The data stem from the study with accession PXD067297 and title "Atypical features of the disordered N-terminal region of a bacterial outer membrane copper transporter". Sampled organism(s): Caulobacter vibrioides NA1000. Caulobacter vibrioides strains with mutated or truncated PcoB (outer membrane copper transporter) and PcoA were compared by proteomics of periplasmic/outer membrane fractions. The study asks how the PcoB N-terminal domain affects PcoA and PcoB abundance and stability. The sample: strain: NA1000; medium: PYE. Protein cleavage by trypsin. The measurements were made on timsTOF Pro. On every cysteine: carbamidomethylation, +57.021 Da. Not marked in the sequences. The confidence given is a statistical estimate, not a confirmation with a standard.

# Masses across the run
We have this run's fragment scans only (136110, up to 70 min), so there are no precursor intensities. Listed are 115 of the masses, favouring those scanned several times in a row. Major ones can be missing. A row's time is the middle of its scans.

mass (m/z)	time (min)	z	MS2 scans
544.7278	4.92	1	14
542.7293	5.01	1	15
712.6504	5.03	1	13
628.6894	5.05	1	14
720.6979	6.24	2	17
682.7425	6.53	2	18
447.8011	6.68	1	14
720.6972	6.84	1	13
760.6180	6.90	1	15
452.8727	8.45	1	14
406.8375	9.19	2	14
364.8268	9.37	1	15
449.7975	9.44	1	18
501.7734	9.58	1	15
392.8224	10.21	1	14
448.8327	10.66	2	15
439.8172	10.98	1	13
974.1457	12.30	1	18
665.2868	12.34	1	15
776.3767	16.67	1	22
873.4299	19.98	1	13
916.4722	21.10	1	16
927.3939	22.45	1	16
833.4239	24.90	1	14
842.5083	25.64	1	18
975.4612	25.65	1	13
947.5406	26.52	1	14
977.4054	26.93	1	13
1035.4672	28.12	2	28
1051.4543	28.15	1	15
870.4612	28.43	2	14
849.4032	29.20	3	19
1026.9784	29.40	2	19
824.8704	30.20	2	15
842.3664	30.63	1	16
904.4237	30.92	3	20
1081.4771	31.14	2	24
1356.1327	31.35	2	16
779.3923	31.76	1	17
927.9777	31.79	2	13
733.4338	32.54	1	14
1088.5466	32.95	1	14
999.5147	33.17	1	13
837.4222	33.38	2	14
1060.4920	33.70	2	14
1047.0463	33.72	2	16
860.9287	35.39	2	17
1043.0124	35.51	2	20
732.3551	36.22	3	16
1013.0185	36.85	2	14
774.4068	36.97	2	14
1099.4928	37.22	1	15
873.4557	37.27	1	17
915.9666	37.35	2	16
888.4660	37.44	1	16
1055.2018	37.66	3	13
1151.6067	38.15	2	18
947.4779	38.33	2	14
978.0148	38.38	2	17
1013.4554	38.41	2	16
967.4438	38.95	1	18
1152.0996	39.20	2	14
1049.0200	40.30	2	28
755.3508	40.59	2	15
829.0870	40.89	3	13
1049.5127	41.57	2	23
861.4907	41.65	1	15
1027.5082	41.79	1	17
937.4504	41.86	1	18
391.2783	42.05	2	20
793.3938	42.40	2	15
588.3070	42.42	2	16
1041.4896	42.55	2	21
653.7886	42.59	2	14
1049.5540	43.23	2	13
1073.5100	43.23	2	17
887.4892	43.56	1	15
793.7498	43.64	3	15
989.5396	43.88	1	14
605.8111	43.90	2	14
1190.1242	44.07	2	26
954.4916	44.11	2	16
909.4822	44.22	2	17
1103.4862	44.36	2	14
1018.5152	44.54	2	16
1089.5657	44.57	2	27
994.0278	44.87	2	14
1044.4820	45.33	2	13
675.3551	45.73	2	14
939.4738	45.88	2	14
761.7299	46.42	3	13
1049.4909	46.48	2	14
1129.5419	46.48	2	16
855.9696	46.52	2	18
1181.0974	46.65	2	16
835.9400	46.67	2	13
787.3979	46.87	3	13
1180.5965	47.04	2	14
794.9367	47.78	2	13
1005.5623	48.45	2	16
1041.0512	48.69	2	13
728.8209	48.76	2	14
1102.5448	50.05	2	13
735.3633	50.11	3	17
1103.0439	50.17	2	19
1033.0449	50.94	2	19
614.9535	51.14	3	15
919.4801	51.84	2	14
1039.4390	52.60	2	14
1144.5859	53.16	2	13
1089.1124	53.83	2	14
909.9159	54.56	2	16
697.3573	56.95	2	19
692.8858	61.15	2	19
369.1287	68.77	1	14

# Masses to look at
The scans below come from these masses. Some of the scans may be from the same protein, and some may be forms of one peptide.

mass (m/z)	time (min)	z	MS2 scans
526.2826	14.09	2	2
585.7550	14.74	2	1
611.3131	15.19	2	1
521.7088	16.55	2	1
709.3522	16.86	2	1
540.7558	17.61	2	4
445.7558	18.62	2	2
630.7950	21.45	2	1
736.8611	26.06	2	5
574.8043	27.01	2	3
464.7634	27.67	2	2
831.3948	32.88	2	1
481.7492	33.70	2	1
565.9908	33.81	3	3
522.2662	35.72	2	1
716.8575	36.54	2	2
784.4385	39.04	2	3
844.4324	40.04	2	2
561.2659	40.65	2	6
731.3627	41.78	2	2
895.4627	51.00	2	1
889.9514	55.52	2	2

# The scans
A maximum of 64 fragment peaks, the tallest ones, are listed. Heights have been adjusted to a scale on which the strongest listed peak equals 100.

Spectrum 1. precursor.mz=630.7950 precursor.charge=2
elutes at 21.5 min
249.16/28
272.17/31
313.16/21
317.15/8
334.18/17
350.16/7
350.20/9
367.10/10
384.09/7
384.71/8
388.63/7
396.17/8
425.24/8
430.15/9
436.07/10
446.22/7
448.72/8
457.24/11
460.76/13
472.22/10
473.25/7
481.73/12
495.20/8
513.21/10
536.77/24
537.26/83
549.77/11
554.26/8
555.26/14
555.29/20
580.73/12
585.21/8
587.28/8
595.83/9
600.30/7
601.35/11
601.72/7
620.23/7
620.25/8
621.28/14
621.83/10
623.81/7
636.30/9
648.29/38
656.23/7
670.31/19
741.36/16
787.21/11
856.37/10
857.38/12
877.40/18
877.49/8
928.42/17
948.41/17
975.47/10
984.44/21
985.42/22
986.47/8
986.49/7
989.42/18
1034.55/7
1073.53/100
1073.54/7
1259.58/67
Assignments:
272.17  y2 +PR
555.29  y5 +PAD
670.31  y6 +D
741.36  y7 +A
856.37  y8 +D
984.44  y10 +GA
334.18  b3 +YIG
989.42  b10
249.16  a2
Peptide: YIGADADPADPR 0.99
From: Acetyl esterase (CCNA_00810, A0A0H3C6L6)

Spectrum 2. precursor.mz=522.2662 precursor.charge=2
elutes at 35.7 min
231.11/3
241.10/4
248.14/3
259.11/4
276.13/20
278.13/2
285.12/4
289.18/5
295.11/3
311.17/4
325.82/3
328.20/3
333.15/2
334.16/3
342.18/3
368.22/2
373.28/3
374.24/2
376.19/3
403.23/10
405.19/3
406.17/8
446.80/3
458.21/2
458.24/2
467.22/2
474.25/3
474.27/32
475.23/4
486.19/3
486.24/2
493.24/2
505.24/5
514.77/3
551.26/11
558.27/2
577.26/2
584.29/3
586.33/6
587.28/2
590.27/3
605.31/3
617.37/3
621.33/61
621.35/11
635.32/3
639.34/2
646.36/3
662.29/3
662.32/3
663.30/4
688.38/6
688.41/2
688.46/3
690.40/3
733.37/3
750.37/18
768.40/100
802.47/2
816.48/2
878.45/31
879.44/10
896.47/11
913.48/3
Assignments:
289.18  y3 +AAK
403.23  y4 +N
474.27  y5 +A
621.33  y6 +F
311.17  y6^2
768.40  y7 +F
896.47  y8 +Q
276.13  b2 +FQ
376.19  y7-NH3^2
879.44  y8-NH3
259.11  b2-NH3
405.19  b3-H2O
406.17  b3-NH3
248.14  a2
333.15  internal FAN
Peptide: FQFFANAAK 0.99
From: Acetyl esterase (CCNA_00810, A0A0H3C6L6)

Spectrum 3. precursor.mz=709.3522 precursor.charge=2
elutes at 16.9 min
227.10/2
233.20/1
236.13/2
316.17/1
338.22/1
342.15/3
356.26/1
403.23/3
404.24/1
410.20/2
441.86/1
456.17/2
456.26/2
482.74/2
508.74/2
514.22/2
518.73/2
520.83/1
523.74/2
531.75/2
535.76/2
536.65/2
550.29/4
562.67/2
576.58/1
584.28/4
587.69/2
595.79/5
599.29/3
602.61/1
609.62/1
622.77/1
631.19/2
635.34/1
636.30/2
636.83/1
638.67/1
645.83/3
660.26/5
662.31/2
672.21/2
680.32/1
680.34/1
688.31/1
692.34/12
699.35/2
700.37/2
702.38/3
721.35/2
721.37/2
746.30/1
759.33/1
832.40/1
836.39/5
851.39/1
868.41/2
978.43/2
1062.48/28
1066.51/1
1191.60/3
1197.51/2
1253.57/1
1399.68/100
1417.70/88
Assignments:
403.23  y4
550.29  y5 +F
721.37  y7 +NG
836.39  y8 +D
1062.48  y10 +PE
531.75  y10^2
595.79  y11^2 +K
868.41  b8
636.30  b12^2
338.22  b3-H2O
680.32  b6-NH3
851.39  b8-NH3
599.29  b11-NH3^2
1253.57  b12-H2O
1417.70  precursor
Peptide: QVKPEDNGFAQGK 0.99
From: Phosphomethylpyrimidine synthase (thiC, B8GX84)

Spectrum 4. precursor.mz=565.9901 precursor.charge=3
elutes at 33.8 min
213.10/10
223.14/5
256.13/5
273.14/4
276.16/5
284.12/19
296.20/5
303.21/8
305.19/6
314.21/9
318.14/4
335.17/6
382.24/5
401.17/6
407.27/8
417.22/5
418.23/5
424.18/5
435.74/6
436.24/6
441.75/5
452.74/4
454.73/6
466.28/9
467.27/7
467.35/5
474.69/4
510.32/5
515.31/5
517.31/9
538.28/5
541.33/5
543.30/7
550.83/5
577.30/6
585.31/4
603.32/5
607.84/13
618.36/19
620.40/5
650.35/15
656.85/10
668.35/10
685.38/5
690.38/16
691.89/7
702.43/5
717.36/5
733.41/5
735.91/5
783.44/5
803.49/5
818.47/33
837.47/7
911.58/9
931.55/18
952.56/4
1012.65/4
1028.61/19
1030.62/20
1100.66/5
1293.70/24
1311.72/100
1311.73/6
Assignments:
303.21  y2 +RK
418.23  y3 +D
517.31  y4 +V
618.36  y5 +T
818.47  y7 +TV
931.55  y8 +I
466.28  y8^2
1028.61  y9 +P
607.84  y11^2 +DA
1311.73  y12 +P
691.89  y13^2 +A
314.21  b3 +LLS
668.35  b7
541.33  y10-H2O^2
1293.70  y12-H2O
783.44  y15-NH3^2
296.20  b3-H2O
650.35  b7-H2O
256.13  internal SAP
Peptide: LLSAPDAPITVTVDRK 0.65 / LISAPDAPITVTVDRK 0.35
From: Nucleotidyltransferase family protein (CCNA_01210, A0A0H3C7D9)

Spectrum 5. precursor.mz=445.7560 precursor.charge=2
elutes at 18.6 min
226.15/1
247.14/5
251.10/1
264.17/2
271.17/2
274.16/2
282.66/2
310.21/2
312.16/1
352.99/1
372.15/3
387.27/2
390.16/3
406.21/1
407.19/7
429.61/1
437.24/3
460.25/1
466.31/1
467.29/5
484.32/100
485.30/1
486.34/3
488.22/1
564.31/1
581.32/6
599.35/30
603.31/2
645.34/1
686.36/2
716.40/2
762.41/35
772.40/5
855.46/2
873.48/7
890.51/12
Assignments:
387.27  y3 +VIR
484.32  y4 +P
599.35  y5 +D
762.41  y6 +Y
407.19  b3 +KYD
603.31  b5 +PV
716.40  b6 +I
271.17  y2-NH3
466.31  y4-H2O
467.29  y4-NH3
274.16  b2-H2O
390.16  b3-NH3
264.17  a2
437.24  precursor-NH3^2
890.51  precursor
310.21  internal PVI
Peptide: KYDPVIR 0.99
From: Large ribosomal subunit protein bL33 (rpmG, B8GZL9)

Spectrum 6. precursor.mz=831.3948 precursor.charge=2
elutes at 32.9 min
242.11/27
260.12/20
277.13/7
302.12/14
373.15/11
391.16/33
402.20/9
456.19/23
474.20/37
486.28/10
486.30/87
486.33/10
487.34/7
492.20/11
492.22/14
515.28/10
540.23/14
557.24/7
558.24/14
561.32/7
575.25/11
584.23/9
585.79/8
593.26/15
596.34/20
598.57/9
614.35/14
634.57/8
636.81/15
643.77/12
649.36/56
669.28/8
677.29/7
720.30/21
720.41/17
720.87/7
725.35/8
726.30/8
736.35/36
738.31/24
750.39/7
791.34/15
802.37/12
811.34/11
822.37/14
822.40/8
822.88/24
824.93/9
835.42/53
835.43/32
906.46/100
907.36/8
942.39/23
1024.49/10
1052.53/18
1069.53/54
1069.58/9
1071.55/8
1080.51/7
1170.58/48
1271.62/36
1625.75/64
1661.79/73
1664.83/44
Assignments:
486.30  y4
649.36  y5 +Y
720.41  y6 +A
835.43  y7 +D
906.46  y8 +A
1069.53  y9 +Y
1170.58  y10 +T
585.79  y10^2
1271.62  y11 +T
260.12  b3 +TAS
391.16  b4 +M
492.22  b5 +T
593.26  b6 +T
942.39  b9 +YAD
736.35  y13-H2O^2
242.11  b3-H2O
373.15  b4-H2O
474.20  b5-H2O
575.25  b6-H2O
738.31  b7-H2O
822.40  precursor-H2O^2
822.88  precursor-NH3^2
1661.79  precursor
Peptide: TASMTTYADAYPLTR 0.99
From: Acetyl esterase (CCNA_00810, A0A0H3C6L6)

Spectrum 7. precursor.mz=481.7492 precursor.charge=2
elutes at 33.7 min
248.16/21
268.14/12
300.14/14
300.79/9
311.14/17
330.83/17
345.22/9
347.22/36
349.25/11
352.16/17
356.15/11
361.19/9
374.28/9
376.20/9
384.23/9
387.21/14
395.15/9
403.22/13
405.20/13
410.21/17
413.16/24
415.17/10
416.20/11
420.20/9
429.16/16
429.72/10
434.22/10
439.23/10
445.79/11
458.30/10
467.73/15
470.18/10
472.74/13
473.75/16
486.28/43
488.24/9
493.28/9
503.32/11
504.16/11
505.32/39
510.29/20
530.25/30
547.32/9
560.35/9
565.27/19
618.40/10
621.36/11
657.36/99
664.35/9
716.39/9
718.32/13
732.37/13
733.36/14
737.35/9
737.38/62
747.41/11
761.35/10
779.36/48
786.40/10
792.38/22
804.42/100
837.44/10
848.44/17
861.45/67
Assignments:
248.16  y2 +TK
347.22  y3 +V
510.29  y4 +Y
657.36  y5 +F
804.42  y6 +F
861.45  y7 +G
786.40  y6-H2O
472.74  precursor-H2O^2
352.16  internal GFF
410.21  internal FYV
Peptide: TGFFYVTK 0.99
From: Large ribosomal subunit protein bL33 (rpmG, B8GZL9)

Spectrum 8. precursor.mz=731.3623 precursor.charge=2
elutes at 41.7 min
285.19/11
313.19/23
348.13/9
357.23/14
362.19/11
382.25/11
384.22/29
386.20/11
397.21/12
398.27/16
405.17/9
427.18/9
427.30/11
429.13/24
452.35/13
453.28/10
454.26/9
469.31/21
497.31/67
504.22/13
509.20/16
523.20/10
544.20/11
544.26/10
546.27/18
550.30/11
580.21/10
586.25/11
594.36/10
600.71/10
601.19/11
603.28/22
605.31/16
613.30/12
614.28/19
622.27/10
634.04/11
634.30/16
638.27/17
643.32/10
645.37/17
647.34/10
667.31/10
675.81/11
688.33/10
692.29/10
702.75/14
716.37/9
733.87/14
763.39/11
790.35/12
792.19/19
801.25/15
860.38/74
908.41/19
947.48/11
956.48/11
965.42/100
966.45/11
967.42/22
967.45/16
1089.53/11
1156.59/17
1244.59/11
Assignments:
638.27  y6
965.42  y9 +PTE
384.22  b5
497.31  b6 +L
594.36  b7 +P
1156.59  b12
1244.59  y12-H2O
469.31  a6
313.19  internal AGAL
405.17  internal EFQ
603.28  internal PTEFQ
Peptide: AAGALLPTEFQGAES 0.70
From: STAS domain protein (CCNA_00440, A0A0H3C3R0), if the peptide is right

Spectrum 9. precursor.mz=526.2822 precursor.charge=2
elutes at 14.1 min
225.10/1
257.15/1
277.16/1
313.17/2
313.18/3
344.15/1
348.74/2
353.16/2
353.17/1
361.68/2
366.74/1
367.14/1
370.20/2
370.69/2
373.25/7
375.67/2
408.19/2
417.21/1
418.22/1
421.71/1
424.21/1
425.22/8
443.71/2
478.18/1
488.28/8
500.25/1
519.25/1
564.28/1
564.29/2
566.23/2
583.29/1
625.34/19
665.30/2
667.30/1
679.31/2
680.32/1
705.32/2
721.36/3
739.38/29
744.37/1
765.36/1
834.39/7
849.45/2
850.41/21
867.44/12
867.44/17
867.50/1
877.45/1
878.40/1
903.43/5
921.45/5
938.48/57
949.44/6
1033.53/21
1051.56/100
Assignments:
373.25  y3 +VVR
488.28  y4 +D
625.34  y5 +H
313.17  y5^2
739.38  y6 +N
370.20  y6^2
867.44  y7 +Q
938.48  y8 +A
313.18  b3 +IAQ
564.29  b5 +NH
679.31  b6 +D
877.45  b8 +VV
721.36  y6-H2O
361.68  y6-NH3^2
850.41  y7-NH3
425.22  y7-H2O^2
921.45  y8-NH3
849.45  a8
1051.56  precursor
367.14  internal NHD
Peptide: IAQNHDVVR 0.99
From: Nucleotidyltransferase family protein (CCNA_01210, A0A0H3C7D9)

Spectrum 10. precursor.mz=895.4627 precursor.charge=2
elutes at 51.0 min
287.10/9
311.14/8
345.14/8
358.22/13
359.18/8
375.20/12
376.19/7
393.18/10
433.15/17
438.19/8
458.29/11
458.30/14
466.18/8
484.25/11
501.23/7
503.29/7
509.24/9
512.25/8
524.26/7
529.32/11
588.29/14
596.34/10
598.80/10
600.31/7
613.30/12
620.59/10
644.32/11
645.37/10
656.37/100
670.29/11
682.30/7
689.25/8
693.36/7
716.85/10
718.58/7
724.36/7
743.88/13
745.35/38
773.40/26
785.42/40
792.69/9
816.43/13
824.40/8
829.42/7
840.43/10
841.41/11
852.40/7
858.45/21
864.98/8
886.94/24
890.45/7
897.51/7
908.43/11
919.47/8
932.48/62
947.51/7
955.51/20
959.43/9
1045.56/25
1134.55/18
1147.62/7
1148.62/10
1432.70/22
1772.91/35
Assignments:
375.20  y3 +AER
656.37  y6 +PAI
785.42  y7 +E
932.48  y8 +F
1045.56  y9 +L
1432.70  y13
716.85  y13^2
773.40  y14^2 +L
358.22  b3 +MIL
745.35  b7
858.45  b8 +L
1134.55  b10 +FE
512.25  b5-NH3
840.43  b8-H2O
841.41  b8-NH3
886.94  precursor-NH3^2
287.10  internal NGD
Peptide: MILNGDTLFEPAIAER 0.90
From: Nucleotidyltransferase family protein (CCNA_01210, A0A0H3C7D9)

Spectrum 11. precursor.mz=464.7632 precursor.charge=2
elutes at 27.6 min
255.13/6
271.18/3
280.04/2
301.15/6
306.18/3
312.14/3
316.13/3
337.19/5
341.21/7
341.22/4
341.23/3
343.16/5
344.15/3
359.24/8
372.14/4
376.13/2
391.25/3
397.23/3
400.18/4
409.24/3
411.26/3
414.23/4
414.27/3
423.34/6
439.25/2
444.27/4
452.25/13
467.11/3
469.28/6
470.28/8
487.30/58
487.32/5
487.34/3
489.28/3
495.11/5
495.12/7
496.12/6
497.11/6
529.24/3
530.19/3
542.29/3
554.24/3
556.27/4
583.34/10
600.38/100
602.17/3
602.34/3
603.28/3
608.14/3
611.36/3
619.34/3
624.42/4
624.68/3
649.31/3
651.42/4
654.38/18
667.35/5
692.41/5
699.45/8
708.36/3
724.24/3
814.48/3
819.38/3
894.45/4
Assignments:
359.24  y3 +ALR
487.30  y4 +Q
600.38  y5 +I
699.45  y6 +V
814.48  y7 +D
271.18  y2-NH3
341.23  y3-H2O
470.28  y4-NH3
341.22  internal VIQ
Peptide: GGDVIQALR 0.99
From: DUF2849 domain-containing protein (CCNA_01176, A0A0H3C8U1)

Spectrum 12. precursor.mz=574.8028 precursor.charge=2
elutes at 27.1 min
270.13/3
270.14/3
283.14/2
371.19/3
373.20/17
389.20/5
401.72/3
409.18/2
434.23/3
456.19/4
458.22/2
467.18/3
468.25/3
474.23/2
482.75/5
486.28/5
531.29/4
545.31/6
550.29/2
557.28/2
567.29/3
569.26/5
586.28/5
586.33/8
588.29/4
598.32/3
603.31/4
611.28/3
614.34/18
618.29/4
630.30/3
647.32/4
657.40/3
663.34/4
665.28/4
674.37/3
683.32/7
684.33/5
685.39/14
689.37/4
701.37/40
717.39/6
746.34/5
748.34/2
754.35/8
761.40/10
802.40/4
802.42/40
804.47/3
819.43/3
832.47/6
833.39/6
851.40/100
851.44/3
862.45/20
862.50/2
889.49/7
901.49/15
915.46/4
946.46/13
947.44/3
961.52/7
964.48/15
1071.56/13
Assignments:
456.19  y4
569.26  y5 +I
683.32  y6 +N
754.35  y7 +A
851.40  y8 +P
964.48  y9 +I
482.75  y9^2
833.39  y8-H2O
946.46  y9-H2O
474.23  y9-NH3^2
283.14  internal PAN
647.32  internal PANINH
Peptide: AIIPANINHGE 0.99
From: Phosphomethylpyrimidine synthase (thiC, B8GX84)

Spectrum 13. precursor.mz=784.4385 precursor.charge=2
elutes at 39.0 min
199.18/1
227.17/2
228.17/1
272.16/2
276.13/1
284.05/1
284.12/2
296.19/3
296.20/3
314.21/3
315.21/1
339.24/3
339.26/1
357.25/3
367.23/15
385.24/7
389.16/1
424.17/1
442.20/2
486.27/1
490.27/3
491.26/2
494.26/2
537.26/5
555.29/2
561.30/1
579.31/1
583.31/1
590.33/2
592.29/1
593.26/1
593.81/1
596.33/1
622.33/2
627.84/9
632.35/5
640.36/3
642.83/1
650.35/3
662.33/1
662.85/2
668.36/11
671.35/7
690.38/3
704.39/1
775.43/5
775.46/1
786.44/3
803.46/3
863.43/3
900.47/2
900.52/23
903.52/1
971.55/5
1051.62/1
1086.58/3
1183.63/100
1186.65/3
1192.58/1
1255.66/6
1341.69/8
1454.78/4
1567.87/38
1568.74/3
Assignments:
490.27  y4
690.38  y6 +TV
803.46  y7 +I
900.52  y8 +P
971.55  y9 +A
486.27  y9^2
1086.58  y10 +D
1183.63  y11 +P
627.84  y12^2 +A
1341.69  y13 +S
671.35  y13^2
1454.78  y14 +L
227.17  b2 +LL
314.21  b3 +S
385.24  b4 +A
668.36  b7 +PDA
786.44  y7-NH3
583.31  y11-H2O^2
662.85  y13-NH3^2
296.20  b3-H2O
367.23  b4-H2O
579.31  b6-H2O
650.35  b7-H2O
199.18  a2
357.25  a4
640.36  a7
775.43  precursor-H2O^2
1567.87  precursor
494.26  internal PDAPI
Peptide: LLSAPDAPITVTVDR 0.65 / LISAPDAPITVTVDR 0.35
From: Nucleotidyltransferase family protein (CCNA_01210, A0A0H3C7D9)

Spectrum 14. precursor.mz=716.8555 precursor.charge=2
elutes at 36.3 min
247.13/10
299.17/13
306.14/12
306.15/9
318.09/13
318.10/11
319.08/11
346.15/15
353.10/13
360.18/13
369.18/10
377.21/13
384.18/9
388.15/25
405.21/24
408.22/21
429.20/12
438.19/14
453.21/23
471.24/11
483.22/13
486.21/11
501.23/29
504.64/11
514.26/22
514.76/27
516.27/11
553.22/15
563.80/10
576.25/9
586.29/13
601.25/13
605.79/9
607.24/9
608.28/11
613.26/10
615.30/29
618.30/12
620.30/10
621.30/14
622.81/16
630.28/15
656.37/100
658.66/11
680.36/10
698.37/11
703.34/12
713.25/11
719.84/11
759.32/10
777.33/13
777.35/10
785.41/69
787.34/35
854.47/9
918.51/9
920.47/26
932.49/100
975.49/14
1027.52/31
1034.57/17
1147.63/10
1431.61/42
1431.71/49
Relative to scan 10, this peptide measures about 357.21 Da lighter. Shared peaks include scan 10's y6, y7 and y8. Shifted by that mass: that scan's b7 to 388.15 (b4 here), b8 to 501.23 (b5 here), b10 to 777.35 (b7 here).
Assignments:
656.37  y6
785.41  y7 +E
932.49  y8 +F
388.15  b4
501.23  b5 +L
777.35  b7 +FE
622.81  y11-NH3^2
483.22  b5-H2O
630.28  b6-H2O
759.32  b7-H2O
Peptide: NGDTLFEPAIAER 0.85
From: Nucleotidyltransferase family protein (CCNA_01210, A0A0H3C7D9)

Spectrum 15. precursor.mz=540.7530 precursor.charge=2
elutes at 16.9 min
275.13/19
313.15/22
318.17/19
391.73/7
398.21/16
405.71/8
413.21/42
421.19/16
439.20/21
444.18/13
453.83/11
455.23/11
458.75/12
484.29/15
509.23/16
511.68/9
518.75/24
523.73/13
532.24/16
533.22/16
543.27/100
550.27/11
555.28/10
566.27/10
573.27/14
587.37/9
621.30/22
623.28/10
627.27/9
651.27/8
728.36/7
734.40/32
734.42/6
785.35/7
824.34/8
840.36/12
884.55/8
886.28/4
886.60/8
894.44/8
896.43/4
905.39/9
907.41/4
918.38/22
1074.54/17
Assignments:
413.21  y3 +HKE
550.27  y4 +H
621.30  y5 +A
734.40  y6 +L
894.44  y7 +C
439.20  y7-NH3^2
532.24  precursor-NH3^2
Peptide: WCLAHHKE 0.99
From: Phosphomethylpyrimidine synthase (thiC, B8GX84)

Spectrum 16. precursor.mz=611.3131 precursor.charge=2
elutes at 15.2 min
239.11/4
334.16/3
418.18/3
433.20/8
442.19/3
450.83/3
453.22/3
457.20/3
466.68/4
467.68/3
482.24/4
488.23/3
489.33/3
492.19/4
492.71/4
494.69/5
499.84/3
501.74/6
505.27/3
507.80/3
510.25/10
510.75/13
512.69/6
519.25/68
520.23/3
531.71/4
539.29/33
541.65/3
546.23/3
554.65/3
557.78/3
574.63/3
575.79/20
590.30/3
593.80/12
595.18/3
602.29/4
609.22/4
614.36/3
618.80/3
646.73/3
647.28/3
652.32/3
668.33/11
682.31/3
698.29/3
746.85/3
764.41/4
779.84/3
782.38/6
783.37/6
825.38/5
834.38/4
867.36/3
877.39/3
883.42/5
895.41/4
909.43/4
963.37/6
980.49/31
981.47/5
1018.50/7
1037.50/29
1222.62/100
Assignments:
539.29  y5
668.33  y6 +E
782.38  y7 +N
883.42  y8 +T
980.49  y9 +P
1037.50  y10 +G
519.25  y10^2
575.79  y11^2 +L
1018.50  b10
482.24  y9-NH3^2
510.25  y10-H2O^2
510.75  y10-NH3^2
442.19  internal PTNE
Peptide: ALGPTNEPTHGK 0.99
From: DUF2849 domain-containing protein (CCNA_01176, A0A0H3C8U1)

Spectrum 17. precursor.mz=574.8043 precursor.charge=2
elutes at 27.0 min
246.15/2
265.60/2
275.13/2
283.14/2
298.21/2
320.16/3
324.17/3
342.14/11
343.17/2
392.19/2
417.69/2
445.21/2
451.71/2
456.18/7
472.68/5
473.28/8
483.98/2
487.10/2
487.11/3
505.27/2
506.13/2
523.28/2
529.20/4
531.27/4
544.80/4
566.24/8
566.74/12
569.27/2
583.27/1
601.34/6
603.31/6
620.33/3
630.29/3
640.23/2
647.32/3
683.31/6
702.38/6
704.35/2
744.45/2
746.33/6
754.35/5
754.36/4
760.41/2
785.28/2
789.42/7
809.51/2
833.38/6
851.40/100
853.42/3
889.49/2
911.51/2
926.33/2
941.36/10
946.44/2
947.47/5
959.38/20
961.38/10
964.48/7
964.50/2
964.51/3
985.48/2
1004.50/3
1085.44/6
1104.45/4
The same precursor as scan 12 and at about the same time. Shared peaks include that scan's y4, y5, y6, y7, y8 and y9.
Assignments:
342.14  y3 +HGE
456.18  y4 +N
569.27  y5 +I
683.31  y6 +N
754.35  y7 +A
851.40  y8 +P
964.48  y9 +I
298.21  b3 +AII
833.38  y8-H2O
417.69  y8-NH3^2
647.32  internal PANINH
Peptide: AIIPANINHGE 0.99
From: Phosphomethylpyrimidine synthase (thiC, B8GX84)

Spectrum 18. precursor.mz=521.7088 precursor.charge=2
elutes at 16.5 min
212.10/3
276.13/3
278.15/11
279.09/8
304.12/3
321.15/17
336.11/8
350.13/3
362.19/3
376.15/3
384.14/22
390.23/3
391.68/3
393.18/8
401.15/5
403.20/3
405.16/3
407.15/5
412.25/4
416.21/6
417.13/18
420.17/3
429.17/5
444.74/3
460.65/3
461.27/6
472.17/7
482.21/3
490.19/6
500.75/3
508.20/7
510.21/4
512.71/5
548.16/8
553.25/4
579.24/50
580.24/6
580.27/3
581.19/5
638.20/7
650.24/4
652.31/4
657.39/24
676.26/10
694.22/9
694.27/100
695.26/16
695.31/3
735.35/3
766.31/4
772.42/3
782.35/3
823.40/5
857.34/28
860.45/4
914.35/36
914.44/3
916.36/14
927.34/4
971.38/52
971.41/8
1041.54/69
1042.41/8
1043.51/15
Assignments:
278.15  y2 +MK
393.18  y3 +D
508.20  y4 +D
579.24  y5 +A
694.27  y6 +D
857.34  y7 +Y
429.17  y7^2
914.35  y8 +G
971.38  y9 +G
650.24  b7
376.15  y3-NH3
490.19  y4-H2O
676.26  y6-H2O
420.17  y7-H2O^2
512.71  precursor-H2O^2
1042.41  precursor
350.13  internal YDA
407.15  internal GYDA
417.13  internal DADD
Peptide: AGGYDADDMK 0.99
From: Nucleotidyltransferase family protein (CCNA_01210, A0A0H3C7D9)

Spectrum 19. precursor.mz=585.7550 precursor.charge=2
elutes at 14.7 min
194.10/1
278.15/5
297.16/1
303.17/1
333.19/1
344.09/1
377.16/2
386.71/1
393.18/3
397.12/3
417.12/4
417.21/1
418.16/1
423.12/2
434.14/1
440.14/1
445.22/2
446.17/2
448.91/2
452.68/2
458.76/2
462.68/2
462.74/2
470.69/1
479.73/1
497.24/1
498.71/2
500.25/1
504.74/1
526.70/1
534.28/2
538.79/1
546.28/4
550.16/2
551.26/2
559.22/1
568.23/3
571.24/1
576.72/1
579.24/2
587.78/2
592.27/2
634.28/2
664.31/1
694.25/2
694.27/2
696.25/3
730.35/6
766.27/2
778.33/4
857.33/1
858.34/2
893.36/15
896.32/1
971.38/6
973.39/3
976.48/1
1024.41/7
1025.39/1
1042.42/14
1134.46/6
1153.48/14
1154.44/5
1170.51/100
Compared with scan 18, the neutral mass is about 128.09 Da heavier. The peaks in common include that scan's y2, y3, y5, y6, y7 and y9. Shifted by that mass: scan 18's b7 to 778.33 (b8 here).
Assignments:
278.15  y2 +MK
393.18  y3 +D
579.24  y5 +AD
694.27  y6 +D
857.33  y7 +Y
971.38  y9 +GG
1042.42  y10 +A
592.27  b6
778.33  b8 +AD
893.36  b9 +D
1024.41  b10 +M
1025.39  y10-NH3
297.16  b4-NH3
1170.51  precursor
Peptide: KAGGYDADDMK 0.99
From: Nucleotidyltransferase family protein (CCNA_01210, A0A0H3C7D9)

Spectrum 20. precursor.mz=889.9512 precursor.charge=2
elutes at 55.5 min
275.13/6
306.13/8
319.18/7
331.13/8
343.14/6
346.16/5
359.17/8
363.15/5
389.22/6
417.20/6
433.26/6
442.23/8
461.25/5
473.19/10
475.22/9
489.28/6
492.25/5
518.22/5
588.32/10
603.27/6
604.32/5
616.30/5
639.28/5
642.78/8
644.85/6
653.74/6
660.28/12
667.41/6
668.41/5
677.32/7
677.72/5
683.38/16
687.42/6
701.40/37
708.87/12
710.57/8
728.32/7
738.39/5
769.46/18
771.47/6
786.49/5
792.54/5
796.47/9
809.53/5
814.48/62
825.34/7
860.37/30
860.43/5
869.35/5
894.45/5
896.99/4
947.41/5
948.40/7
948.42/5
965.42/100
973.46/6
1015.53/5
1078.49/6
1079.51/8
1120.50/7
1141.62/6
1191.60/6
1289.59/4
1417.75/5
Assignments:
306.13  y3 +AES
363.15  y4 +G
965.42  y9
1078.49  y10 +L
1191.60  y11 +L
389.22  b4
588.32  b7 +AGA
701.40  b8 +L
814.48  b9 +L
1141.62  b12 +PTE
473.19  y5-H2O
947.41  y9-H2O
948.40  y9-NH3
683.38  b8-H2O
796.47  b9-H2O
603.27  internal PTEFQ
Peptide: LFGAAGALLPTEFQGAES 0.90
From: STAS domain protein (CCNA_00440, A0A0H3C3R0)

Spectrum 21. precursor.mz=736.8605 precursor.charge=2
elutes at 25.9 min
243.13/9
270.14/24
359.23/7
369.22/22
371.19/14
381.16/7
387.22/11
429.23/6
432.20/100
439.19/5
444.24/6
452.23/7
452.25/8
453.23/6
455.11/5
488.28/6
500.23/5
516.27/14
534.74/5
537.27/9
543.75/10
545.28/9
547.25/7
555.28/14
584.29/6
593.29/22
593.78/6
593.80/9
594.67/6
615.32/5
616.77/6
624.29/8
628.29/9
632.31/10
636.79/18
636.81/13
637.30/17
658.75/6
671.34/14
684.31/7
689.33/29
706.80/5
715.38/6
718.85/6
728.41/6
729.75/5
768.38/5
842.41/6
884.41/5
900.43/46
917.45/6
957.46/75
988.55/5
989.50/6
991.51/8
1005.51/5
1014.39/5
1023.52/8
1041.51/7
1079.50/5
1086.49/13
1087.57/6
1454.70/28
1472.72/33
Assignments:
432.20  y3 +PCR
545.28  y4 +I
632.31  y5 +S
689.33  y6 +G
900.43  y8 +PN
957.46  y9 +G
1086.49  y10 +E
543.75  y10^2
593.29  y11^2 +V
636.81  y12^2 +S
387.22  b4
516.27  b5 +E
1041.51  b11
671.34  y6-H2O
534.74  y10-H2O^2
584.29  y11-H2O^2
628.29  y12-NH3^2
270.14  b3-H2O
555.28  b6-H2O
1023.52  b11-H2O
359.23  a4
637.30  y12^2 iso1
Peptide: SLSVEGPNGSIPCR 0.99
From: Acetyl esterase (CCNA_00810, A0A0H3C6L6)

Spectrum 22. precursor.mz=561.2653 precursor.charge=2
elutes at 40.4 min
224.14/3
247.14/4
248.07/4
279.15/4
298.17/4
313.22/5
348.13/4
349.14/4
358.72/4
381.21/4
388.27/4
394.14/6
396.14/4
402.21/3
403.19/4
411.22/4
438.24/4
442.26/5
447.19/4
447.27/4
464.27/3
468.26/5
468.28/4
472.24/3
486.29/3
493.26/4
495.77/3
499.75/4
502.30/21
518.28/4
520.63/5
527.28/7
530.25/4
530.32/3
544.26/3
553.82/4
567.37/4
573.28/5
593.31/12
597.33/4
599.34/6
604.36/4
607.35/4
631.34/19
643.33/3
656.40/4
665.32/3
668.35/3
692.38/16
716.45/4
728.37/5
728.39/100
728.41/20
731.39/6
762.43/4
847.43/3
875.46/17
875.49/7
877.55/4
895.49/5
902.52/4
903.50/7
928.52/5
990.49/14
Assignments:
502.30  y4
631.34  y5 +E
728.39  y6 +P
875.46  y7 +F
438.24  y7^2
990.49  y8 +D
394.14  b3 +MDF
Peptide: MDFPEDLVR 0.99
From: Nucleotidyltransferase family protein (CCNA_01210, A0A0H3C7D9)

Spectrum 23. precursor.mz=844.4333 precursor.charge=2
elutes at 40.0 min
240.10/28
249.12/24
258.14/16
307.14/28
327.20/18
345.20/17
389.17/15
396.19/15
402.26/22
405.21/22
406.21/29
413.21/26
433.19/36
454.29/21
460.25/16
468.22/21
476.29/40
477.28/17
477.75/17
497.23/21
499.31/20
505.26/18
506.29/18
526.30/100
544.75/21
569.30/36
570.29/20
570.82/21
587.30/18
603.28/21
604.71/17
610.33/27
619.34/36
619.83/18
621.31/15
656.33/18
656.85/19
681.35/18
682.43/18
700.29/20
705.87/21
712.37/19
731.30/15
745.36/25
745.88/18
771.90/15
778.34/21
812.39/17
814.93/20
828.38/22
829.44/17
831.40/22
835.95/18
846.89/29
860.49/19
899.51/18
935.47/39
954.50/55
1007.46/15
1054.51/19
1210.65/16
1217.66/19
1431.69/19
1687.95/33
Assignments:
433.19  y4
413.21  b4
526.30  b5 +I
954.50  b10
396.19  b4-NH3
Peptide: INANIGNSAVLSTVADE 0.55
From: Phosphomethylpyrimidine synthase (thiC, B8GX84), if the peptide is right

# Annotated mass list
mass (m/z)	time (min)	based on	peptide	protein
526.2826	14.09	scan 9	IAQNHDVVR	Nucleotidyltransferase family protein (A0A0H3C7D9)
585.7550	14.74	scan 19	KAGGYDADDMK	Nucleotidyltransferase family protein (A0A0H3C7D9)
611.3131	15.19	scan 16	ALGPTNEPTHGK	DUF2849 domain-containing protein (A0A0H3C8U1)
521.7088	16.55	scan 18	AGGYDADDMK	Nucleotidyltransferase family protein (A0A0H3C7D9)
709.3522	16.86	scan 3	QVKPEDNGFAQGK	thiC
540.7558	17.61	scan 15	WCLAHHKE	thiC
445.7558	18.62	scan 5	KYDPVIR	rpmG
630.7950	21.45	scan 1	YIGADADPADPR	Acetyl esterase (A0A0H3C6L6)
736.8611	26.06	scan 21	SLSVEGPNGSIPCR	Acetyl esterase (A0A0H3C6L6)
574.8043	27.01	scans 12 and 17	AIIPANINHGE	thiC
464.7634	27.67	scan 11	GGDVIQALR	DUF2849 domain-containing protein (A0A0H3C8U1)
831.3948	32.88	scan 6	TASMTTYADAYPLTR	Acetyl esterase (A0A0H3C6L6)
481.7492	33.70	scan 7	TGFFYVTK	rpmG
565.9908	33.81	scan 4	LLSAPDAPITVTVDRK (I or L uncertain)	Nucleotidyltransferase family protein (A0A0H3C7D9)
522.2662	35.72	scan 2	FQFFANAAK	Acetyl esterase (A0A0H3C6L6)
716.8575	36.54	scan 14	NGDTLFEPAIAER	Nucleotidyltransferase family protein (A0A0H3C7D9)
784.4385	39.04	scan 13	LLSAPDAPITVTVDR (I or L uncertain)	Nucleotidyltransferase family protein (A0A0H3C7D9)
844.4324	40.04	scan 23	INANIGNSAVLSTVADE (uncertain)	thiC, if the peptide is right
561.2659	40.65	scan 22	MDFPEDLVR	Nucleotidyltransferase family protein (A0A0H3C7D9)
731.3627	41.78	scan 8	AAGALLPTEFQGAES (uncertain)	STAS domain protein (A0A0H3C3R0), if the peptide is right
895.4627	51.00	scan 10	MILNGDTLFEPAIAER	Nucleotidyltransferase family protein (A0A0H3C7D9)
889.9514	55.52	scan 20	LFGAAGALLPTEFQGAES	STAS domain protein (A0A0H3C3R0)

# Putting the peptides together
- Scans 1, 2, 6 and 21: 4 peptides of Acetyl esterase (CCNA_00810, A0A0H3C6L6). These scans cover residues 74-82, 118-131, 260-274 and 284-295 of its 380 residues.
- Scans 3, 12, 15 and 17: 3 peptides of Phosphomethylpyrimidine synthase (thiC, B8GX84). These scans cover residues 97-109, 192-202 and 342-349 of its 612 residues. Scan 23 may belong here too.
- Scans 4, 9, 10, 13, 14, 18, 19 and 22: 8 peptides of Nucleotidyltransferase family protein (CCNA_01210, A0A0H3C7D9). These scans cover residues 107-148, 209-217 and 229-237 of its 253 residues.
- Scans 5 and 7: 2 peptides of Large ribosomal subunit protein bL33 (rpmG, B8GZL9). These scans cover residues 17-24 and 38-44 of its 55 residues.
- Scans 11 and 16: 2 peptides of DUF2849 domain-containing protein (CCNA_01176, A0A0H3C8U1). These scans cover residues 78-89 and 93-101 of its 119 residues.